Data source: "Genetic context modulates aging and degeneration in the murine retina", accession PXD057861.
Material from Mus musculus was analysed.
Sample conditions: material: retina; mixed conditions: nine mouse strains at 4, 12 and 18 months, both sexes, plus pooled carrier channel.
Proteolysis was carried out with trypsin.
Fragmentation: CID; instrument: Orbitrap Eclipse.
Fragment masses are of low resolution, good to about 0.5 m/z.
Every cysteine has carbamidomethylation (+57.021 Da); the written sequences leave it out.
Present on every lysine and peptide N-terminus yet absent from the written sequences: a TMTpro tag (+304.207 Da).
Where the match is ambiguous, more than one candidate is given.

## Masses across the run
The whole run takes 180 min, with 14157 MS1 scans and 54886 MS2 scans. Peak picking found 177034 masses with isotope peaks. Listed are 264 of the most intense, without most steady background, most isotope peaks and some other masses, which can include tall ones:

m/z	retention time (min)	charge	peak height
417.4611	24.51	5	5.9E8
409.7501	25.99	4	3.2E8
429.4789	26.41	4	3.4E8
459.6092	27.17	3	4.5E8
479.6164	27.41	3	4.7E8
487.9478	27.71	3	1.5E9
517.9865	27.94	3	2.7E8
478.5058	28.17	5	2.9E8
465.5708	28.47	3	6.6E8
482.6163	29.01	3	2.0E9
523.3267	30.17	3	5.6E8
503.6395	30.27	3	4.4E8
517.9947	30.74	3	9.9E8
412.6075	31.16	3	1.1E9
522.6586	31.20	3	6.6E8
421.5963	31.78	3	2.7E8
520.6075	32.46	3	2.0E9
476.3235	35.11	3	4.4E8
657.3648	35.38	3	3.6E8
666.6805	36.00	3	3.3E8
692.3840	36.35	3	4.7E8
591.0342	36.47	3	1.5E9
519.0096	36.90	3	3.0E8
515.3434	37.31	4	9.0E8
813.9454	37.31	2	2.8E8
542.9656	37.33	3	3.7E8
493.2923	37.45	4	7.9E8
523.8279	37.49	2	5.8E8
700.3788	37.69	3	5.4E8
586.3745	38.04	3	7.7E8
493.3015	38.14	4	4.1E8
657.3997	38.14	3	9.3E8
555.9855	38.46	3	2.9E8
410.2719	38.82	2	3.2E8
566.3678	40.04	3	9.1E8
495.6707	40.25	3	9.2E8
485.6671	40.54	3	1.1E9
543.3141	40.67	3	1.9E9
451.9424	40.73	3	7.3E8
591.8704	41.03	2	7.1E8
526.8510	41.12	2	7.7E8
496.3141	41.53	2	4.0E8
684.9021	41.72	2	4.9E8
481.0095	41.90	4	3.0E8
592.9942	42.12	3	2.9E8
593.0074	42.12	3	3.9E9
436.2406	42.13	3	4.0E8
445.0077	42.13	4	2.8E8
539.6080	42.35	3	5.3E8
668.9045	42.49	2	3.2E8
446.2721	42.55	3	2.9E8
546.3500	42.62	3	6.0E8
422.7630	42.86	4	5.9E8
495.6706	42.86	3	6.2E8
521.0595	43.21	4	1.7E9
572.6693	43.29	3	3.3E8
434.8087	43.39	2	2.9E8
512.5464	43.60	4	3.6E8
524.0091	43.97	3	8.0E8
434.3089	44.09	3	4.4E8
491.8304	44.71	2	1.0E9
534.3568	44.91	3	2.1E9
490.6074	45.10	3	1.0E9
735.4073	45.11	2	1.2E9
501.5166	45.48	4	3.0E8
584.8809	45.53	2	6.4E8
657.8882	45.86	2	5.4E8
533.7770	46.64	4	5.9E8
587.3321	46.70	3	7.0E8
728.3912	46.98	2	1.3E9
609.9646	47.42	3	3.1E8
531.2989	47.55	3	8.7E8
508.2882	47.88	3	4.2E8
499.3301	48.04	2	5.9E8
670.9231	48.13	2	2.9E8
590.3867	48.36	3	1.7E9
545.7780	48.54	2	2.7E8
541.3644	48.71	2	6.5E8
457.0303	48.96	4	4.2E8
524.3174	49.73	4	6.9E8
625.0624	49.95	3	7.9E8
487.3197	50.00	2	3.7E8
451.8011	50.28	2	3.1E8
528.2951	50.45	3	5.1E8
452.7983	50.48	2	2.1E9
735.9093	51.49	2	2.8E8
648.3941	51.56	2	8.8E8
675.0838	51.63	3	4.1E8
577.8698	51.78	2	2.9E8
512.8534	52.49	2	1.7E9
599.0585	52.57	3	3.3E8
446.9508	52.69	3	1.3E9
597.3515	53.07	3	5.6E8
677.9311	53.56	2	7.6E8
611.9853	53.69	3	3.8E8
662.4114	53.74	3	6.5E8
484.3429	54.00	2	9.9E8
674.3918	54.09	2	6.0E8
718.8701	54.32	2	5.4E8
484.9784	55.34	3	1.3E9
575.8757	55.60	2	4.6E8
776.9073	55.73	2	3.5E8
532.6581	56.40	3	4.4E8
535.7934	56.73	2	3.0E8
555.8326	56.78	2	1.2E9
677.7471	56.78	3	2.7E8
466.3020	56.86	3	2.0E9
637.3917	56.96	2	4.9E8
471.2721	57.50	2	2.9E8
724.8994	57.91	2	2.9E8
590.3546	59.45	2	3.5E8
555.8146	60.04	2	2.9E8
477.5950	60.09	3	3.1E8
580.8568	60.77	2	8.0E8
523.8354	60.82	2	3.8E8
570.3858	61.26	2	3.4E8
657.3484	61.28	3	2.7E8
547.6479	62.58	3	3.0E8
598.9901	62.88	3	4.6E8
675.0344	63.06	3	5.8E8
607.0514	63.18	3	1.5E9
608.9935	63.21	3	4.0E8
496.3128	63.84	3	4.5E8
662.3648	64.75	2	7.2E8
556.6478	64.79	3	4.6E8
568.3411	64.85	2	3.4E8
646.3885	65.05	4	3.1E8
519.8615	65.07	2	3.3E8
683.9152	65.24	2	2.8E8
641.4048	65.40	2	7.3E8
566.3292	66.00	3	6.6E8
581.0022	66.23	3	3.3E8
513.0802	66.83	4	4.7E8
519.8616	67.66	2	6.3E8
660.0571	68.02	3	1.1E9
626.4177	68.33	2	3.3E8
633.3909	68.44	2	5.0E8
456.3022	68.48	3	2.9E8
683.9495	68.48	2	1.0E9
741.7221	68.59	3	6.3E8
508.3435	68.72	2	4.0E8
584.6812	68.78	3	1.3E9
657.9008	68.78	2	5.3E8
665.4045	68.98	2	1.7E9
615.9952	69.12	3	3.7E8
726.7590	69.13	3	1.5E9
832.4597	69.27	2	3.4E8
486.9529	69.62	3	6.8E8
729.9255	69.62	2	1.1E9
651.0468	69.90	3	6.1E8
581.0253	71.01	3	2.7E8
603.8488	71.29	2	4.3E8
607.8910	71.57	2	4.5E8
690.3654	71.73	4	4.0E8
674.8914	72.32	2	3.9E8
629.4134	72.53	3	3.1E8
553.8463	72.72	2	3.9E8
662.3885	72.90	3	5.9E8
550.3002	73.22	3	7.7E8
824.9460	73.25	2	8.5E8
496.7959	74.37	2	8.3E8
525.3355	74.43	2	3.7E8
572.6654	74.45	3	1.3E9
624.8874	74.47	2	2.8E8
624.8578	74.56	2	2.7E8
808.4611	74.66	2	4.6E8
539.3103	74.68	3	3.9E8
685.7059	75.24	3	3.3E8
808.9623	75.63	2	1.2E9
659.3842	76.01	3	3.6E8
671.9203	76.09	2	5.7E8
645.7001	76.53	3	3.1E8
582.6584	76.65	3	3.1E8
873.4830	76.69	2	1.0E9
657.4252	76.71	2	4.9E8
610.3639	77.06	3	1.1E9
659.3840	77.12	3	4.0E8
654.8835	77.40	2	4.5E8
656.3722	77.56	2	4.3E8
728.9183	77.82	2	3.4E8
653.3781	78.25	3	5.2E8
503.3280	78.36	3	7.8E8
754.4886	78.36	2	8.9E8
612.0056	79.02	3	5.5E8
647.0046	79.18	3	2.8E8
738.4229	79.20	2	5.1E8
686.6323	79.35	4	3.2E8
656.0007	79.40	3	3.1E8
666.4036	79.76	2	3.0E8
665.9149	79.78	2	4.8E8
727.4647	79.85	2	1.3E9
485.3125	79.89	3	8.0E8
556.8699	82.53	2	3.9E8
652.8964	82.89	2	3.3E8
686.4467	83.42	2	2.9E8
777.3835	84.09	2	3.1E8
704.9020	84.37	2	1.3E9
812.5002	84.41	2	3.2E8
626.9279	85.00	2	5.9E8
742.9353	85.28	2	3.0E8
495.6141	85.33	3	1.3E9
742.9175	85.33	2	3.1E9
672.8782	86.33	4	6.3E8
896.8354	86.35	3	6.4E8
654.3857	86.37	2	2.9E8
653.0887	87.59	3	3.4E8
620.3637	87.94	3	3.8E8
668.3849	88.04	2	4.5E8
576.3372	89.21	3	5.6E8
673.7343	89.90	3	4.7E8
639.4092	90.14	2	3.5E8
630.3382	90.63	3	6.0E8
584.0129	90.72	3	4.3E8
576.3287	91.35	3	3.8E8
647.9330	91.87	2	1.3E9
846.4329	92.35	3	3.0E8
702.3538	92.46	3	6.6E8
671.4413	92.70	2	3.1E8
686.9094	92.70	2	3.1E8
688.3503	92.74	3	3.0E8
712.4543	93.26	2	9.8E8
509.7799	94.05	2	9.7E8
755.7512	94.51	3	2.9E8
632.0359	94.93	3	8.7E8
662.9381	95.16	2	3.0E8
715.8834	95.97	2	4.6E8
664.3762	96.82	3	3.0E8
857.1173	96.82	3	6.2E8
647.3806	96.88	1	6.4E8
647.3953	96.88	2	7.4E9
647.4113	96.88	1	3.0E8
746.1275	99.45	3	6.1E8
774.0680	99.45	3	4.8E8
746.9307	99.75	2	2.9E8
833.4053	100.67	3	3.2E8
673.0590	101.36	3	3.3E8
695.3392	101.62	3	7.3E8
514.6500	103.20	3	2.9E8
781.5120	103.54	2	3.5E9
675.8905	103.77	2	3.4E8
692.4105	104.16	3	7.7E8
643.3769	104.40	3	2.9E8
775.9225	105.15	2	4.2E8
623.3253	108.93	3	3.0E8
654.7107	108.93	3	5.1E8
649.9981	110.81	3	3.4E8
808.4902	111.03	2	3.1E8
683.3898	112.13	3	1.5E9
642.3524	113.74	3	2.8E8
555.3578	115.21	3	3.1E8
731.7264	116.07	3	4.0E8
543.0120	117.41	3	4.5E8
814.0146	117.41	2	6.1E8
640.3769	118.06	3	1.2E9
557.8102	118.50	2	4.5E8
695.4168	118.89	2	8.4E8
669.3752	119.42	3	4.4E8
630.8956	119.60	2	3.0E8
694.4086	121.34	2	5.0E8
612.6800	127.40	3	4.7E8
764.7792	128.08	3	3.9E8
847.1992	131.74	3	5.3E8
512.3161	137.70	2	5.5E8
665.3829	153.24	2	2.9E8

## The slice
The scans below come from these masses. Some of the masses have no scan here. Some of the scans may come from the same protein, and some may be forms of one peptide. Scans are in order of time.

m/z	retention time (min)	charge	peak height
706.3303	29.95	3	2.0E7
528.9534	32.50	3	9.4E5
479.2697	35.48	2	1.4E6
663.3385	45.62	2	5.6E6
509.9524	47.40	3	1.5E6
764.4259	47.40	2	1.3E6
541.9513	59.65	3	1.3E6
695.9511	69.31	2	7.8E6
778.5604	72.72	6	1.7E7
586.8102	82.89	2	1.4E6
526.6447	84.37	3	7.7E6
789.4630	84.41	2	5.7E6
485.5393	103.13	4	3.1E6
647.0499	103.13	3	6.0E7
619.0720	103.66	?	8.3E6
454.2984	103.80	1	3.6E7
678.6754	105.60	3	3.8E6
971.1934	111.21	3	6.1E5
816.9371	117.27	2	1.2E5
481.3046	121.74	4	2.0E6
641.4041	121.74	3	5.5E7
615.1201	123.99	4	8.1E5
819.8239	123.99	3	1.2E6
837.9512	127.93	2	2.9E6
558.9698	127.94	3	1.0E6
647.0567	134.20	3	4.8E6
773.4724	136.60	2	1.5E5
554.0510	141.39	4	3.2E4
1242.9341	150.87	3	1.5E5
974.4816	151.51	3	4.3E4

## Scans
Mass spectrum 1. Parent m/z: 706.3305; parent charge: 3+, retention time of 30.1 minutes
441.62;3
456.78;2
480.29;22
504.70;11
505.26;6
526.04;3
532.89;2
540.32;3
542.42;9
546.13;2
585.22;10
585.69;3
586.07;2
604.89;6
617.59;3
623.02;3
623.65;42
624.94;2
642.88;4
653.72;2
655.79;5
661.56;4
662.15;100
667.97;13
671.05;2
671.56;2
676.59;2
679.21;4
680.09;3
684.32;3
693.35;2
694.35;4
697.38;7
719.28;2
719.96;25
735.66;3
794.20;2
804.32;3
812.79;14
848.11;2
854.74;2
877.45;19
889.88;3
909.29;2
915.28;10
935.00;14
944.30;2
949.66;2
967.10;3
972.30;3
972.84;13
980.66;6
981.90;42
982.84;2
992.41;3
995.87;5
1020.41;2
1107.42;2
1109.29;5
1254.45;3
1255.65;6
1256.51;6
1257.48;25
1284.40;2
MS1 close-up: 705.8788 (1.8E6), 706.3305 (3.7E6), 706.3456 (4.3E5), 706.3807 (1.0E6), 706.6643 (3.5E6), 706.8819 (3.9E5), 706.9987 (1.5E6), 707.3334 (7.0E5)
ID: KRDAEDDGEEDDD
Posterior probability: 99%
Protein: Acidic leucine-rich nuclear phosphoprotein 32 family member E (Anp32e, P97822)
Peak identities: 679.21 is y6; 794.20 is y7 +D; 909.29 is y8 +D; 1109.29 is y10 +AE; 504.70 is b3^2 +KRD; 719.96 is b7^2; 480.29 is b7^3; 812.79 is b9^2 +GE; 542.42 is b9^3; 877.45 is b10^2 +E; 935.00 is b11^2 +D; 623.65 is b11^3; 980.66 is a3; 662.15 is b12^3 or b6^2

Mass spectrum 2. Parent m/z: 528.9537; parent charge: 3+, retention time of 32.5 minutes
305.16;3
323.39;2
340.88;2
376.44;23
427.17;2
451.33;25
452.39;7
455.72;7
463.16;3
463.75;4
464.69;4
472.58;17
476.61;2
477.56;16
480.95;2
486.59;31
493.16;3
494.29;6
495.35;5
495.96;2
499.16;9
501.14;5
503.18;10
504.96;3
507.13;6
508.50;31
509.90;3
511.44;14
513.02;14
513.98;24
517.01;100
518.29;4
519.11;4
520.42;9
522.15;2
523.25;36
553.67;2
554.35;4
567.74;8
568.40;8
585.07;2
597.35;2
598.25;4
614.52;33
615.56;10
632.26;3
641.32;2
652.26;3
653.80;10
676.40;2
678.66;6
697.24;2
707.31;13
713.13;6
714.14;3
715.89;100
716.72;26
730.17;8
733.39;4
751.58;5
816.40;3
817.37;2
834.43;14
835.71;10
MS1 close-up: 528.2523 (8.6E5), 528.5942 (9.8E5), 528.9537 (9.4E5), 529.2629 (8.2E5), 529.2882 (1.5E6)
ID: PNCGTHYK
Posterior probability: 95%
Protein: Cytochrome c oxidase subunit 5B, mitochondrial (Cox5b, P19536)
Peak identities: 451.33 is y1 +K; 614.52 is y2 +Y; 751.58 is y3 +H; 376.44 is y3^2; 676.40 is b3 +PNC; 733.39 is b4 +G; 834.43 is b5 +T; 486.59 is b6^2 +H; 523.25 is precursor-H2O^3; 452.39 is y1 13C; 615.56 is y2 13C

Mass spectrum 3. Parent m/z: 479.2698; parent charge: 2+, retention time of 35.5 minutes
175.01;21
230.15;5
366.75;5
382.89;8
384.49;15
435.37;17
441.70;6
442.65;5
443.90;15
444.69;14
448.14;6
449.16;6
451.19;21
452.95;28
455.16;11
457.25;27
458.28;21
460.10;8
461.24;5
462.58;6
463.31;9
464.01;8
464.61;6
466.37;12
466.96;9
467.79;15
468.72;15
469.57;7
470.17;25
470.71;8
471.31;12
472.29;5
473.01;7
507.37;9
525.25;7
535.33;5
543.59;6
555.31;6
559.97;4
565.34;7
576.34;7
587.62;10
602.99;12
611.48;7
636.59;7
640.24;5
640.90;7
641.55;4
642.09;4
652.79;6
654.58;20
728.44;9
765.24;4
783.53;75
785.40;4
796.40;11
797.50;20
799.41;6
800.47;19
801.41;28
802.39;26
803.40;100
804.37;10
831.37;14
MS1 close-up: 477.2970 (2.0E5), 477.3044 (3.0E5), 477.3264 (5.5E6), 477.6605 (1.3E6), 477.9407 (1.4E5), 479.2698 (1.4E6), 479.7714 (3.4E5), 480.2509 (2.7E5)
ID: unknown

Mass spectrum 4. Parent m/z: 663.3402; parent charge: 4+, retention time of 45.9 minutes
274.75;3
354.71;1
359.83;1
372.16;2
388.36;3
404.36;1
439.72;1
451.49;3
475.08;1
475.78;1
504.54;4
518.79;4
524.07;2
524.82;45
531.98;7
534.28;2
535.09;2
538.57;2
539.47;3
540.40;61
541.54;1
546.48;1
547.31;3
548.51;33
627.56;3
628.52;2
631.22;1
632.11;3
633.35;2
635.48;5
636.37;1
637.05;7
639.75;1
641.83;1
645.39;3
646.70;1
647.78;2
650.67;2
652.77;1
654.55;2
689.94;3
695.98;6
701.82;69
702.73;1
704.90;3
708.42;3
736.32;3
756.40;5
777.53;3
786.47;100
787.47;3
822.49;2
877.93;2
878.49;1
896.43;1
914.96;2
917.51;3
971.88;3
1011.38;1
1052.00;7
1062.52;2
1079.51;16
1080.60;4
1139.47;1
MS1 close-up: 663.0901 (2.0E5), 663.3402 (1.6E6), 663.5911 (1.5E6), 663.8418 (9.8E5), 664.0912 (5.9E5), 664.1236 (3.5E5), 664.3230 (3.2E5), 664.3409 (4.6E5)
ID: VACTCDQKPCNCPK
Posterior probability: 99%
Protein: Glutamate decarboxylase 2 (Gad2, P48320)
Peak identities: 451.49 is y1 +K; 548.51 is y2 +P; 274.75 is y2^2; 708.42 is y3 +C; 1079.51 is y6 +PCN; 540.40 is y6^2; 756.40 is y7^2 +K; 635.48 is b3 +VAC; 736.32 is b4 +T; 786.47 is b8^2; 914.96 is b10^2 +PC; 1052.00 is b12^2 +NC; 1062.52 is y6-NH3; 636.37 is b3 13C; 1080.60 is y6 13C

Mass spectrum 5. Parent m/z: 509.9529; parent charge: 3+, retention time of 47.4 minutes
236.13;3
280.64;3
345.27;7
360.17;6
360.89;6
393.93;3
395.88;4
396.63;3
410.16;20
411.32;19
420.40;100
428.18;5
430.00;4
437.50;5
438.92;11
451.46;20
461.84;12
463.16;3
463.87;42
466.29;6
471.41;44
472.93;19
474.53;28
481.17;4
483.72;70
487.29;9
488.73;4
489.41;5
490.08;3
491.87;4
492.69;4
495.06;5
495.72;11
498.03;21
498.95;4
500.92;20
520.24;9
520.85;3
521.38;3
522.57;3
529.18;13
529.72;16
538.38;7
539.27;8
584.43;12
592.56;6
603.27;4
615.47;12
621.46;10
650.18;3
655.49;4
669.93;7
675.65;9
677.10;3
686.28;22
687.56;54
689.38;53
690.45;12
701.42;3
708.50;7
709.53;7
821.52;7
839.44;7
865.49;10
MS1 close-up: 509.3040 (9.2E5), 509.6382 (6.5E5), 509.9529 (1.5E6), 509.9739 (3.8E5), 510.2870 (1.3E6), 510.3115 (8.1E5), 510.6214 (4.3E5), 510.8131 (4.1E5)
ID: ASPEPSALPAQR
Posterior probability: 90%
Protein: Membrane-associated phosphatidylinositol transfer protein 1 (Pitpnm1, O35954)
Peak identities: 471.41 is y4; 584.43 is y5 +L; 655.49 is y6 +A; 839.44 is y8 +PS; 420.40 is y8^2; 689.38 is b4; 472.93 is b7^2 +PSA; 529.72 is b8^2 +L; 463.87 is b7-H2O^2; 690.45 is b4 13C

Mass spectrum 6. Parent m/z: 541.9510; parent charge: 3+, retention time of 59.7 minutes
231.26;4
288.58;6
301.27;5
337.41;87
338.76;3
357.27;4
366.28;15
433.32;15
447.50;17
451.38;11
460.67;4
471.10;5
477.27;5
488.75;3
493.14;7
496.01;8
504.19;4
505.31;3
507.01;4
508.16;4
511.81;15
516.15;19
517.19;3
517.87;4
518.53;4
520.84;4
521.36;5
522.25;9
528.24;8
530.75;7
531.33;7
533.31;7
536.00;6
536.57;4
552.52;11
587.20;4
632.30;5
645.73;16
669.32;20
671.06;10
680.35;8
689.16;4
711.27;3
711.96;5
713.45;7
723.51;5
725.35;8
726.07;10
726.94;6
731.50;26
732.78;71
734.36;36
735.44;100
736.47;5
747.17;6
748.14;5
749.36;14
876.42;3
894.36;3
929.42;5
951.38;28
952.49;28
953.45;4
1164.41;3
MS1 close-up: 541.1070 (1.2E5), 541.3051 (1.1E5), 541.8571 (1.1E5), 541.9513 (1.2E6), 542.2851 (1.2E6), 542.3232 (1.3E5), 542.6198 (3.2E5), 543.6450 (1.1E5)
ID: RPDGYPIWCR
Posterior probability: 99%
Protein: Telomeric repeat-binding factor 2-interacting protein 1 (Terf2ip, Q91VL8)
Peak identities: 521.36 is y3 +WCR; 731.50 is y5 +PI; 366.28 is y5^2; 894.36 is y6 +Y; 951.38 is y7 +G; 337.41 is b3^2 +RPD; 447.50 is b5^2 +GY; 496.01 is b6^2 +P; 552.52 is b7^2 +I; 645.73 is b8^2 +W; 725.35 is b9^2 +C; 504.19 is y3-NH3; 433.32 is a1

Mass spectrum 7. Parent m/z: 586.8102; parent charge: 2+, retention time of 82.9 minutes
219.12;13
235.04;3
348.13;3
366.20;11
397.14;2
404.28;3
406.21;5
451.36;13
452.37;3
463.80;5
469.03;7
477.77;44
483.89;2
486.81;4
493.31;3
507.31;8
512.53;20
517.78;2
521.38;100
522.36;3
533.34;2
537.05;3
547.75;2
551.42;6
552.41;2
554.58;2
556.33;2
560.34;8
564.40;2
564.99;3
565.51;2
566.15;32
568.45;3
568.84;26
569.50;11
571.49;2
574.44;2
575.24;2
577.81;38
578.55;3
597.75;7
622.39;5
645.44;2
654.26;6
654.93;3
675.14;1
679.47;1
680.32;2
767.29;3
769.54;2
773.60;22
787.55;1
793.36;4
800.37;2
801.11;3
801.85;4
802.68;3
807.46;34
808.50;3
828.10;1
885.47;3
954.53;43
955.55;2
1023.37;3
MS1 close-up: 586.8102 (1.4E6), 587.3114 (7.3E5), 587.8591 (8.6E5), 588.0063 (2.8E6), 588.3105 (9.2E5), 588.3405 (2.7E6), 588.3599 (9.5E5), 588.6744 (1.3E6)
ID: TSEGQFSL
Posterior probability: 99%
Protein: Zinc finger protein 740 (Znf740, Q6NZQ6)
Peak identities: 219.12 is y2 +SL; 366.20 is y3 +F; 551.42 is y5 +GQ; 680.32 is y6 +E; 406.21 is b1 +T; 493.31 is b2 +S; 622.39 is b3 +E; 679.47 is b4 +G; 807.46 is b5 +Q; 954.53 is b6 +F; 348.13 is y3-H2O; 533.34 is y5-H2O; 577.81 is precursor-H2O^2; 552.41 is y5 13C; 808.50 is b5 13C; 955.55 is b6 13C

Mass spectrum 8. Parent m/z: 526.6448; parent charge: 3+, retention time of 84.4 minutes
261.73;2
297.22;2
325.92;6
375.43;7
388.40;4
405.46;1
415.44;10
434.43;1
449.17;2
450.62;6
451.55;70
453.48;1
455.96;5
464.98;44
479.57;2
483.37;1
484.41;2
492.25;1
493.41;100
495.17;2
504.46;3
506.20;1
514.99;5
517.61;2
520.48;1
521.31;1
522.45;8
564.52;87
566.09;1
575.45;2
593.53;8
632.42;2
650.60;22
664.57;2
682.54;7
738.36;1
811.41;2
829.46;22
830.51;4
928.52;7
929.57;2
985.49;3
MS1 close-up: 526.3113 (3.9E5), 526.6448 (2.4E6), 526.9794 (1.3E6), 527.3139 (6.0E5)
ID: ETFFVGAAK
Posterior probability: 99%
Protein: Fas apoptotic inhibitory molecule 1 (Faim, Q9WUD8)
Peak identities: 451.55 is y1 +K; 593.53 is y3 +AA; 650.60 is y4 +G; 325.92 is y4^2; 375.43 is y5^2 +V; 682.54 is b3 +ETF; 829.46 is b4 +F; 415.44 is b4^2; 928.52 is b5 +V; 464.98 is b5^2; 985.49 is b6 +G; 493.41 is b6^2; 564.52 is b8^2 +AA; 504.46 is y2-H2O; 575.45 is y3-H2O; 455.96 is b5-H2O^2; 522.45 is y2 or y7^2; 830.51 is b4 13C; 929.57 is b5 13C

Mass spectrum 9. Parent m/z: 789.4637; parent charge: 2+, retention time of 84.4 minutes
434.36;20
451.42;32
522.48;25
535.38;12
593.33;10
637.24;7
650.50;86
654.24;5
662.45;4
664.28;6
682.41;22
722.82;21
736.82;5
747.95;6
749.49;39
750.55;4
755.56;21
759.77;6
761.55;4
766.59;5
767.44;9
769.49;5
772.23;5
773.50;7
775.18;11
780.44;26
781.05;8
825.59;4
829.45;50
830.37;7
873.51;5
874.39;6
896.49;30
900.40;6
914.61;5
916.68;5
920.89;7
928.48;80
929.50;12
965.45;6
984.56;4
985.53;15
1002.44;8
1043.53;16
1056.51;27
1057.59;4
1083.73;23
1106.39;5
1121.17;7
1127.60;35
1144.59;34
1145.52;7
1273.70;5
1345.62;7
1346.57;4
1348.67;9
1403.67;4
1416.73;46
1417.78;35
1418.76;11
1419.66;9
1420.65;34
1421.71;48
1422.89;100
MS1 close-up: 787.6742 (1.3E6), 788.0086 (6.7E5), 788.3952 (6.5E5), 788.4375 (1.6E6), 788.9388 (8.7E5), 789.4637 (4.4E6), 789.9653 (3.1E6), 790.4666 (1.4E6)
Same neutral mass as scan 8, at another charge and at about the same time. Recurring here: that scan's b3, b4, b5, b6, y1, y3 and y4.
ID: ETFFVGAAK
Posterior probability: 99%
Protein: Fas apoptotic inhibitory molecule 1 (Faim, Q9WUD8)
Peak identities: 451.42 is y1 +K; 593.33 is y3 +AA; 650.50 is y4 +G; 749.49 is y5 +V; 896.49 is y6 +F; 1043.53 is y7 +F; 1144.59 is y8 +T; 434.36 is b1 +E; 535.38 is b2 +T; 682.41 is b3 +F; 829.45 is b4 +F; 928.48 is b5 +V; 985.53 is b6 +G; 1056.51 is b7 +A; 1127.60 is b8 +A; 664.28 is b3-H2O; 654.24 is a3; 522.48 is y2 or y7^2; 780.44 is precursor-H2O^2; 750.55 is y5 13C; 830.37 is b4 13C; 929.50 is b5 13C; 1057.59 is b7 13C; 1145.52 is y8 13C

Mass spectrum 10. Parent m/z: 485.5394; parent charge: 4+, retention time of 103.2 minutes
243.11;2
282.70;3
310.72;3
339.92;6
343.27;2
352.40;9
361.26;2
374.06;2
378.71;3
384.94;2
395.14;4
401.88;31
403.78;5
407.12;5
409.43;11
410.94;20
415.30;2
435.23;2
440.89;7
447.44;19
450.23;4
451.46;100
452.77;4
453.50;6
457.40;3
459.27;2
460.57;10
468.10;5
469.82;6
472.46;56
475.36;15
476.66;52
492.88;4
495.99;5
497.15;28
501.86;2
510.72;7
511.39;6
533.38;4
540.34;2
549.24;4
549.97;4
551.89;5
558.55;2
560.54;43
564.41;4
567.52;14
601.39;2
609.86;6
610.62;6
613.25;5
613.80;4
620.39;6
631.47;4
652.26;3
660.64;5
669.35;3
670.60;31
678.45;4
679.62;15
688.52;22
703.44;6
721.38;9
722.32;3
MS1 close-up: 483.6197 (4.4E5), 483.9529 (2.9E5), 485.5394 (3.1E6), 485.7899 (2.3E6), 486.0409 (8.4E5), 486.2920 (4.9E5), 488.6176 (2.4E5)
ID: DLSTVEALQNLK
Posterior probability: 99%
Protein: Acidic leucine-rich nuclear phosphoprotein 32 family member E (Anp32e, P97822)
Peak identities: 451.46 is y1 +K; 564.41 is y2 +L; 678.45 is y3 +N; 460.57 is y5^2 +LQ; 560.54 is y7^2 +EA; 533.38 is b2 +DL; 620.39 is b3 +S; 721.38 is b4 +T; 410.94 is b5^2 +V; 475.36 is b6^2 +E; 567.52 is b8^2 +AL; 688.52 is b10^2 +QN; 679.62 is b10-H2O^2; 722.32 is b4 13C

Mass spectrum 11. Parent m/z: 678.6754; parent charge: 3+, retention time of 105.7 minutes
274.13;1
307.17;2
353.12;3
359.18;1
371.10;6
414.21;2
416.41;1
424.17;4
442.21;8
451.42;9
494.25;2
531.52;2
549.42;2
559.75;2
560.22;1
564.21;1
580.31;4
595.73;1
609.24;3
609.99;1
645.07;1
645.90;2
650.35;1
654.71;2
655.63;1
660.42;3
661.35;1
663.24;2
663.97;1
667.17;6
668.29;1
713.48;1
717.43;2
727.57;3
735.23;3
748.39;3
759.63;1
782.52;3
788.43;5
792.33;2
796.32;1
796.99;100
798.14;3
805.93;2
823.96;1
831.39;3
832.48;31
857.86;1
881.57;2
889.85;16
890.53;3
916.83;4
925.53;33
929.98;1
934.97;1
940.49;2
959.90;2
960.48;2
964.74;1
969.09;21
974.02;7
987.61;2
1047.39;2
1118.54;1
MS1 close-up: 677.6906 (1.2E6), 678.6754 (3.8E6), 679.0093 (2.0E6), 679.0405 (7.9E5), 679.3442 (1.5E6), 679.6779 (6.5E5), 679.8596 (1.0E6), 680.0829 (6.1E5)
ID: no reliable match

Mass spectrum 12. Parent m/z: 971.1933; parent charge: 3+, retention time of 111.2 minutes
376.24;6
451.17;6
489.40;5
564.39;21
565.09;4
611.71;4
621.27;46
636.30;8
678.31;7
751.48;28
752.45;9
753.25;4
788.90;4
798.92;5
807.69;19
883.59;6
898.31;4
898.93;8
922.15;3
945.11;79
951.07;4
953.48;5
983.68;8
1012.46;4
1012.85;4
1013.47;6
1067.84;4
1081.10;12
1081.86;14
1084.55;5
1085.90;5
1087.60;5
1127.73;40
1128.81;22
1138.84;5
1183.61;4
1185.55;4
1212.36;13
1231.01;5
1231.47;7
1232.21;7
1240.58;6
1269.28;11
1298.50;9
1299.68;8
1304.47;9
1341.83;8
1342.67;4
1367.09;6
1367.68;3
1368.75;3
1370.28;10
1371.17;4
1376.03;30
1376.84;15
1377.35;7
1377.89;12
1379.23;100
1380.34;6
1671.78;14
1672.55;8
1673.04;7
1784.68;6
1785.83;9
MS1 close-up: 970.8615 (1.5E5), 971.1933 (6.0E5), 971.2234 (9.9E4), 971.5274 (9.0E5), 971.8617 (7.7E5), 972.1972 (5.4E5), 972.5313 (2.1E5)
ID: ALFDFNGNDEEDLPFKK
Posterior probability: 99%
Protein: Adapter molecule crk (Crk, Q64010)
Peak identities: 451.17 is y1 +K; 883.59 is y2 +K; 1127.73 is y4 +PF; 564.39 is y4^2; 621.27 is y5^2 +L; 807.69 is y8^2 +EED; 922.15 is y10^2 +ND; 1081.10 is y13^2 +FNG; 1138.84 is y14^2 +D; 1212.36 is y15^2 +F; 376.24 is b1 +A; 489.40 is b2 +L; 636.30 is b3 +F; 751.48 is b4 +D; 898.31 is b5 +F; 1012.46 is b6 +N; 1183.61 is b8 +GN; 1298.50 is b9 +D; 1671.78 is b12 +EED; 1784.68 is b13 +L; 1231.47 is b16^2 +PFK; 752.45 is b4 13C; 1128.81 is y4 13C; 1299.68 is b9 13C

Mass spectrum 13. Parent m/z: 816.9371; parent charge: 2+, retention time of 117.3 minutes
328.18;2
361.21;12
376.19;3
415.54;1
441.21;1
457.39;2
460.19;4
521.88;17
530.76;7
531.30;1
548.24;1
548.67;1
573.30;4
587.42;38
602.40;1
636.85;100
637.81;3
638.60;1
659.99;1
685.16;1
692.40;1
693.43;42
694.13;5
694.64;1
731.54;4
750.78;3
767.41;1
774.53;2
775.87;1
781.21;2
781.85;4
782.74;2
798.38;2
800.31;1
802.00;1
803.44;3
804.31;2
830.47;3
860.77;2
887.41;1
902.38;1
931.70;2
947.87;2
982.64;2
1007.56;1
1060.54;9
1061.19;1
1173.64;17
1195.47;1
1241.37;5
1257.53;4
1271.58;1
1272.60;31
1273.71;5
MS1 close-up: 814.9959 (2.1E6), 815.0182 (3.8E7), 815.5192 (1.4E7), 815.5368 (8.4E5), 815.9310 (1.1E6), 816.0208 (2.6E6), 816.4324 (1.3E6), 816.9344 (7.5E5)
ID: APEEVTELVLDN
Posterior probability: 99%
Protein: Acidic leucine-rich nuclear phosphoprotein 32 family member E (Anp32e, P97822)
Peak identities: 361.21 is y3 +LDN; 460.19 is y4 +V; 573.30 is y5 +L; 803.44 is y7 +TE; 1257.53 is y11; 376.19 is b1 +A; 731.54 is b4 +PEE; 830.47 is b5 +V; 1060.54 is b7 +TE; 1173.64 is b8 +L; 1272.60 is b9 +V; 804.31 is y7 13C; 1273.71 is b9 13C

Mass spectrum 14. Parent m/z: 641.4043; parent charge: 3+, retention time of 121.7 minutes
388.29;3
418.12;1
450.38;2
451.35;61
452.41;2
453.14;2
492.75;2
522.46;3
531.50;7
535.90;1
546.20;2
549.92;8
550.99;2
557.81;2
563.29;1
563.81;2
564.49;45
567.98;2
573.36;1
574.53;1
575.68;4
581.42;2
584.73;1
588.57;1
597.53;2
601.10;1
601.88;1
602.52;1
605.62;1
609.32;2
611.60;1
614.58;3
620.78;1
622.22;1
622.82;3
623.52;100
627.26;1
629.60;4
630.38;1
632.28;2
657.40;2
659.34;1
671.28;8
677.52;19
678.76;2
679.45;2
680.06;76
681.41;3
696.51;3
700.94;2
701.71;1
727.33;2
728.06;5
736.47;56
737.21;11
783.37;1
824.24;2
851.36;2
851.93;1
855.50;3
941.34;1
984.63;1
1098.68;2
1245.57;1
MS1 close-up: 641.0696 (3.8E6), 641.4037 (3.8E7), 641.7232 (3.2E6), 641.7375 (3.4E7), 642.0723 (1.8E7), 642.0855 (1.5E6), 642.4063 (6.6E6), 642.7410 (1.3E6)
ID: LLPVQENFLLK
Posterior probability: 99%
Protein: Calretinin (Calb2, Q08331) (or a close relative)
Peak identities: 451.35 is y1 +K; 564.49 is y2 +L; 677.52 is y3 +L; 696.51 is y9^2; 531.50 is b2 +LL; 855.50 is b5 +PVQ; 492.75 is b6^2 +E; 549.92 is b7^2 +N; 623.52 is b8^2 +F; 680.06 is b9^2 +L; 736.47 is b10^2 +L; 614.58 is b8-H2O^2; 452.41 is y1 13C

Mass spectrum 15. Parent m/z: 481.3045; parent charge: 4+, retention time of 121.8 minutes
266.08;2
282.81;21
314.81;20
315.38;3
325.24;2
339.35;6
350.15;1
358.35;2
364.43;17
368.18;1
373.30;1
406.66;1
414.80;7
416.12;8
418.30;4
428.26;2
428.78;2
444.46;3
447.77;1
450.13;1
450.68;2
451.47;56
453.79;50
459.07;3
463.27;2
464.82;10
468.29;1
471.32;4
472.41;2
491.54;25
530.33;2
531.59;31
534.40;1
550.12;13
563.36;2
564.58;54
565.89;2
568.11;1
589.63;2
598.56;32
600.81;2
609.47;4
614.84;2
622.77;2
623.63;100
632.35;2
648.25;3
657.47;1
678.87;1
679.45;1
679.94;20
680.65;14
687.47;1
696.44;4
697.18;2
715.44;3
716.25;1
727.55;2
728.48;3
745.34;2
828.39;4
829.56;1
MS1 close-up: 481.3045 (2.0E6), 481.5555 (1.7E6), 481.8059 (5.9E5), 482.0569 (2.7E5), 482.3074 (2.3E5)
Same neutral mass as scan 14, at another charge and at about the same time. Recurring here: scan 14's b2, b7^2, b8^2, b9^2, y1 and y2.
ID: LLPVQENFLLK
Posterior probability: 99%
Protein: Calretinin (Calb2, Q08331) (or a close relative)
Peak identities: 451.47 is y1 +K; 564.58 is y2 +L; 282.81 is y2^2; 598.56 is y7^2; 648.25 is y8^2 +V; 418.30 is b1 +L; 531.59 is b2 +L; 314.81 is b3^2 +P; 364.43 is b4^2 +V; 550.12 is b7^2 +QEN; 623.63 is b8^2 +F; 679.94 is b9^2 +L

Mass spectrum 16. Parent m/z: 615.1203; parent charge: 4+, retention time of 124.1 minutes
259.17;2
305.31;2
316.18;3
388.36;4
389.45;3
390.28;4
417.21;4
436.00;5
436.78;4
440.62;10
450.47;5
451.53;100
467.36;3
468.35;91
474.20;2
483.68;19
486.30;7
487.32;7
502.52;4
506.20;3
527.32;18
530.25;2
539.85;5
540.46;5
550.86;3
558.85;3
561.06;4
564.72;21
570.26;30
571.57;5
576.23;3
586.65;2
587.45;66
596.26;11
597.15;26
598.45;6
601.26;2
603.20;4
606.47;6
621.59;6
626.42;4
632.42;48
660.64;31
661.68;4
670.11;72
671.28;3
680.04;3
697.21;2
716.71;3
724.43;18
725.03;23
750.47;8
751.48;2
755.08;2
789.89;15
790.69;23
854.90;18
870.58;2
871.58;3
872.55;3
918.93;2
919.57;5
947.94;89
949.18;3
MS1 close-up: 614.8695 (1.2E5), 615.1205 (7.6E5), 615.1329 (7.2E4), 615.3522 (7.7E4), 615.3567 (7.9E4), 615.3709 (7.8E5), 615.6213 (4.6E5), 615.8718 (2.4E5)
ID: IKDLLQQMEEGLK
Posterior probability: 99%
Protein: LanC-like protein 2 (Lancl2, Q9JJK2)
Peak identities: 451.53 is y1 +K; 564.72 is y2 +L; 621.59 is y3 +G; 750.47 is y4 +E; 440.62 is y5^2 +E; 570.26 is y7^2 +QM; 483.68 is b3^2 +IKD; 660.64 is b6^2 +LLQ; 724.43 is b7^2 +Q; 789.89 is b8^2 +M; 854.90 is b9^2 +E; 947.94 is b11^2 +EG; 751.48 is y4 13C

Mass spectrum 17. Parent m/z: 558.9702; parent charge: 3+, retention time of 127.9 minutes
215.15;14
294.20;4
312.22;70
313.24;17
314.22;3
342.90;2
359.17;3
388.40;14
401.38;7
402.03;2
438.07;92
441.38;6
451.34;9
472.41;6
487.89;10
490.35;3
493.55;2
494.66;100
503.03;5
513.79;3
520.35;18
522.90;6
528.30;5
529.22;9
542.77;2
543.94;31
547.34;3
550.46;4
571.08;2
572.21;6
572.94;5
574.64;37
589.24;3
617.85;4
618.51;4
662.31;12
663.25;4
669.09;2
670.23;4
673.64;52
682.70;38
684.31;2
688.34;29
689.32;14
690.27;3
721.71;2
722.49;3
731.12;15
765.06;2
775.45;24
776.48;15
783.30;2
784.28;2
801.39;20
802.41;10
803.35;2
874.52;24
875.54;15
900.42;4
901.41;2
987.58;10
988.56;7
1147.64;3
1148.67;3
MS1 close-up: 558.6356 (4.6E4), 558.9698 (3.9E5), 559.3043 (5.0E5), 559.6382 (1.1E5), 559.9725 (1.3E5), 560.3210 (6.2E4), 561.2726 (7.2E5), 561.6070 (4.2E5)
ID: DLEIVLCSEPPV
Posterior probability: 99%
Protein: Calretinin (Calb2, Q08331)
Peak identities: 215.15 is y2 +PV; 312.22 is y3 +P; 441.38 is y4 +E; 528.30 is y5 +S; 688.34 is y6 +C; 801.39 is y7 +L; 900.42 is y8 +V; 662.31 is b3 +DLE; 775.45 is b4 +I; 388.40 is b4^2; 874.52 is b5 +V; 438.07 is b5^2; 987.58 is b6 +L; 494.66 is b6^2; 1147.64 is b7 +C; 574.64 is b7^2; 617.85 is b8^2 +S; 682.70 is b9^2 +E; 731.12 is b10^2 +P; 294.20 is y3-H2O; 673.64 is b9-H2O^2; 663.25 is b3 13C; 689.32 is y6 13C; 776.48 is b4 13C; 802.41 is y7 13C; 875.54 is b5 13C; 901.41 is y8 13C; 988.56 is b6 13C; 1148.67 is b7 13C

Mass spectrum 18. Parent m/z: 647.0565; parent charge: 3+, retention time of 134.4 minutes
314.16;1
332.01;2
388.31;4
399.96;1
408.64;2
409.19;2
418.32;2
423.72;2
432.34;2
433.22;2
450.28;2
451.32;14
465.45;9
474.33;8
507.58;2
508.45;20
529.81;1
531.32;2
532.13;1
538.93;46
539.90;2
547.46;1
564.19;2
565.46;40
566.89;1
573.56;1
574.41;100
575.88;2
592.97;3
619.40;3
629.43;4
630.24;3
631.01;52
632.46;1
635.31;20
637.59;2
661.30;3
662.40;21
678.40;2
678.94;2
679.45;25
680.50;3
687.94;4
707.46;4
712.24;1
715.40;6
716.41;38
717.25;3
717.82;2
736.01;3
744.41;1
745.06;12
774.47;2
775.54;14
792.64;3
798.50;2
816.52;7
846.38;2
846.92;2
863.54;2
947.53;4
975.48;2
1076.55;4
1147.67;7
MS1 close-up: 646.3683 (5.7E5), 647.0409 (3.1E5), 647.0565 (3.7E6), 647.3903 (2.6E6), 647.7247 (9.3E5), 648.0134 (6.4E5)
ID: LLLATMEALNGGK
Posterior probability: 99%
Protein: Aldehyde dehydrogenase 1A1 (Aldh1a1, P24549)
Peak identities: 451.32 is y1 +K; 508.45 is y2 +G; 565.46 is y3 +G; 679.45 is y4 +N; 792.64 is y5 +L; 863.54 is y6 +A; 531.32 is b2 +LL; 715.40 is b4 +LA; 816.52 is b5 +T; 947.53 is b6 +M; 474.33 is b6^2; 1076.55 is b7 +E; 538.93 is b7^2; 1147.67 is b8 +A; 574.41 is b8^2; 631.01 is b9^2 +L; 687.94 is b10^2 +N; 716.41 is b11^2 +G; 745.06 is b12^2 +G; 661.30 is y4-H2O; 662.40 is y4-NH3; 775.54 is y5-NH3; 465.45 is b6-H2O^2; 678.94 is b10-H2O^2; 707.46 is b11-H2O^2; 736.01 is b12-H2O^2; 680.50 is y4 13C

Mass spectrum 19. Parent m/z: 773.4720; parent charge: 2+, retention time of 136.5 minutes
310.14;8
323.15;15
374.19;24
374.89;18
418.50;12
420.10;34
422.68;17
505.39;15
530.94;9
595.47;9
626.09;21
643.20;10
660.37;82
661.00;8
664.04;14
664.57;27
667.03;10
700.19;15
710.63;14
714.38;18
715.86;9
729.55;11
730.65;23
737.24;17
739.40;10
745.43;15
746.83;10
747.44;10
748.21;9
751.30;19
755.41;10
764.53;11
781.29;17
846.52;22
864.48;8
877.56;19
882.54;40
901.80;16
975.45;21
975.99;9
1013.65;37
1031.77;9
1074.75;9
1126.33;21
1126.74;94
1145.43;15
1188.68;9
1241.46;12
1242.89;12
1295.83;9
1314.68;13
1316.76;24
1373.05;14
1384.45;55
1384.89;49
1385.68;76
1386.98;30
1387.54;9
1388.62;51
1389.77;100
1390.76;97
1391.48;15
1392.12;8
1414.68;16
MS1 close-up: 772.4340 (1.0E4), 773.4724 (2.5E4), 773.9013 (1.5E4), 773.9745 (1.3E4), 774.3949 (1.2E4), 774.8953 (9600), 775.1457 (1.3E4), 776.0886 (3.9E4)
ID: DIMTPLVALLR
Posterior probability: 99%
Protein: HEAT repeat-containing protein 3 (Heatr3, Q8BQM4)
Peak identities: 781.29 is y7; 882.54 is y8 +T; 1013.65 is y9 +M; 1126.74 is y10 +I; 420.10 is b1 +D; 664.57 is b3 +IM; 975.45 is b6 +TPL; 1074.75 is b7 +V; 1145.43 is b8 +A; 864.48 is y8-H2O; 747.44 is b4-H2O; 505.39 is a2

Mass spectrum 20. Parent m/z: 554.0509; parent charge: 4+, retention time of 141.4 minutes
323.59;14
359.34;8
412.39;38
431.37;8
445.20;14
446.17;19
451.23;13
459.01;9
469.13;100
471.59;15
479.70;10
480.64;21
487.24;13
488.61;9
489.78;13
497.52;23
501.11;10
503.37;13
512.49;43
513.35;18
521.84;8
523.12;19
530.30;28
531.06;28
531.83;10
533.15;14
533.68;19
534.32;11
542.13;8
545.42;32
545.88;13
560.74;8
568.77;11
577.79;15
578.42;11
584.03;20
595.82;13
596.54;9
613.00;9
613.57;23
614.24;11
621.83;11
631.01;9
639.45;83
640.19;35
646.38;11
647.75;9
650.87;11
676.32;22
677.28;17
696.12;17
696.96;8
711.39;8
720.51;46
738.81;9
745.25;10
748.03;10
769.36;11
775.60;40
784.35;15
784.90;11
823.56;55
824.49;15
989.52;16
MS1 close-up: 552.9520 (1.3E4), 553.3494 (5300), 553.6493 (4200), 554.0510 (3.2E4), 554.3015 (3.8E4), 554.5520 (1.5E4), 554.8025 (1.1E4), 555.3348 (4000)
ID: ELEFLSMANVELSSLAR
Posterior probability: 99%
Protein: Acidic leucine-rich nuclear phosphoprotein 32 family member E (Anp32e, P97822)
Peak identities: 359.34 is y3 +LAR; 446.17 is y4 +S; 646.38 is y6 +LS; 775.60 is y7 +E; 530.30 is y10^2 +ANV; 595.82 is y11^2 +M; 639.45 is y12^2 +S; 696.12 is y13^2 +L; 823.56 is b4; 412.39 is b4^2; 512.49 is b6^2 +LS; 613.57 is b8^2 +MA; 824.49 is b4 13C

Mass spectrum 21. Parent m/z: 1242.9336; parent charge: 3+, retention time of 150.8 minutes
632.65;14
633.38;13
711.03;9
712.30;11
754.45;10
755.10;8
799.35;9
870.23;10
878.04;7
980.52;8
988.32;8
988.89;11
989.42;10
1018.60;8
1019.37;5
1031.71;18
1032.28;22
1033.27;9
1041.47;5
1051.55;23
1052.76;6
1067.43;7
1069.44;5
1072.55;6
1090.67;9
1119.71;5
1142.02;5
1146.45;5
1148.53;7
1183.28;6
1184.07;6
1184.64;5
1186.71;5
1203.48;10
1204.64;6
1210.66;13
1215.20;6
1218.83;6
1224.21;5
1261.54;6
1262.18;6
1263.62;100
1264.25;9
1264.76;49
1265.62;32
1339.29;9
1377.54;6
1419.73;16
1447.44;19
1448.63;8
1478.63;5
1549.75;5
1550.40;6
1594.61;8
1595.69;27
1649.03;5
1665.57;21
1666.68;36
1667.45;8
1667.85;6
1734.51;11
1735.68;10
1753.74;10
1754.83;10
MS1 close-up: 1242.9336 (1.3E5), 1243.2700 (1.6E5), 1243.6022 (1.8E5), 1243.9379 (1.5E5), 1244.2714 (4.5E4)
ID: WNS[Phospho]NDFIDAFASPTEVEGVPDPTVMATK
Posterior probability: 80%
Protein: Membrane-associated phosphatidylinositol transfer protein 1 (Pitpnm1, O35954), if the peptide is right
Peak identities: 754.45 is y4; 1051.55 is y7 +PTV; 1263.62 is y9 +PD; 1419.73 is y11 +GV; 988.32 is y16^2; 1031.71 is y17^2 +S; 1261.54 is b7; 1447.44 is b9 +DA; 1594.61 is b10 +F; 1665.57 is b11 +A; 1210.66 is precursor-H3PO4^3; 1448.63 is b9 13C

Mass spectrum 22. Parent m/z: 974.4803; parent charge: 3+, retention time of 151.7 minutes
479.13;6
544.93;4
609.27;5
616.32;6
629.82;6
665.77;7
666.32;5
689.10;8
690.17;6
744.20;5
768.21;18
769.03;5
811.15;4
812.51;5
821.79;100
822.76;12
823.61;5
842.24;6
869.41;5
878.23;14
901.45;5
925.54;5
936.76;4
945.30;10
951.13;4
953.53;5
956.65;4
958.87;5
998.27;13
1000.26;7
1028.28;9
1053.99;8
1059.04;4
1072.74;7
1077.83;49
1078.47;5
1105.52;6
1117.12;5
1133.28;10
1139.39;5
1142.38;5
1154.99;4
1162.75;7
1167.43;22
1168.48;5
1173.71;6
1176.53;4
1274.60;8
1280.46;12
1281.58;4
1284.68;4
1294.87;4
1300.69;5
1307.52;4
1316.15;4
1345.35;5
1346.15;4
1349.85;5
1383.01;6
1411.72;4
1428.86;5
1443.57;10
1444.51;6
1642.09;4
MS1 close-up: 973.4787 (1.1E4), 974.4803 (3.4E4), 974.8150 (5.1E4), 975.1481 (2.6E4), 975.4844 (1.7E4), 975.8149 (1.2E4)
ID: NPVESIANEAVNVLWNVCECSGR
Posterior probability: 90%
Protein: HEAT repeat-containing protein 3 (Heatr3, Q8BQM4)
Peak identities: 479.13 is y4; 768.21 is y6 +CE; 1167.43 is y9 +WNV; 1280.46 is y10 +L; 1428.86 is b11; 821.79 is b13^2 +NV; 878.23 is b14^2 +L; 1028.28 is b16^2 +WN; 1077.83 is b17^2 +V; 945.30 is y16-H2O^2 or y16-NH3^2; 769.03 is y6 13C; 1168.48 is y9 13C; 1281.58 is y10 13C

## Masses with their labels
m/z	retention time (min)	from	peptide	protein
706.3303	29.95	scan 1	KRDAEDDGEEDDD	Anp32e
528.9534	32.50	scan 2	PNCGTHYK	Cox5b
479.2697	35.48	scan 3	unlabelled	-
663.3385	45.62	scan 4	VACTCDQKPCNCPK	Gad2
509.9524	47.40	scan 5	ASPEPSALPAQR	Pitpnm1
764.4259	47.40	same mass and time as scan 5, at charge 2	ASPEPSALPAQR	Pitpnm1
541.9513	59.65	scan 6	RPDGYPIWCR	Terf2ip
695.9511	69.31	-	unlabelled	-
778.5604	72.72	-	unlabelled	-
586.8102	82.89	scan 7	TSEGQFSL	Znf740
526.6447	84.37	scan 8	ETFFVGAAK	Faim
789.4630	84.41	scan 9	ETFFVGAAK	Faim
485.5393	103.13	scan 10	DLSTVEALQNLK	Anp32e
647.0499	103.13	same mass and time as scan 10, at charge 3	DLSTVEALQNLK	Anp32e
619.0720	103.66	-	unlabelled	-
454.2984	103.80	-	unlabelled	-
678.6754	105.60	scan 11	unlabelled	-
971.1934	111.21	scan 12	ALFDFNGNDEEDLPFKK	Crk
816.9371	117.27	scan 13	APEEVTELVLDN	Anp32e
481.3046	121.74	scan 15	LLPVQENFLLK	Calb2 (or a close relative)
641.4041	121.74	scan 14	LLPVQENFLLK	Calb2 (or a close relative)
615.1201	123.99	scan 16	IKDLLQQMEEGLK	Lancl2
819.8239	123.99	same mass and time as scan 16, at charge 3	IKDLLQQMEEGLK	Lancl2
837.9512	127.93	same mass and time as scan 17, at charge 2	DLEIVLCSEPPV	Calb2
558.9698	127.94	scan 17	DLEIVLCSEPPV	Calb2
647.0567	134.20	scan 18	LLLATMEALNGGK	Aldh1a1
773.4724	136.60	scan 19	DIMTPLVALLR	Heatr3
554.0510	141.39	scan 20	ELEFLSMANVELSSLAR	Anp32e
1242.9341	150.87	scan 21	WNS[Phospho]NDFIDAFASPTEVEGVPDPTVMATK (uncertain)	Pitpnm1, if the peptide is right
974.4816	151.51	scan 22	NPVESIANEAVNVLWNVCECSGR	Heatr3

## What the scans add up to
- Scans 1, 10, 13 and 20: 4 peptides of Acidic leucine-rich nuclear phosphoprotein 32 family member E (Anp32e, P97822). These scans cover residues 15-26, 43-59, 102-113 and 248-260 of its 260 residues.
- Scans 14, 15 and 17: 2 peptides of Calretinin (Calb2, Q08331). These scans cover residues 179-189 and 260-271 of its 271 residues. 1 of the peptides could also come from a close relative.
- Scans 19 and 22: 2 peptides of HEAT repeat-containing protein 3 (Heatr3, Q8BQM4). These scans cover residues 122-132 and 153-175 of its 679 residues.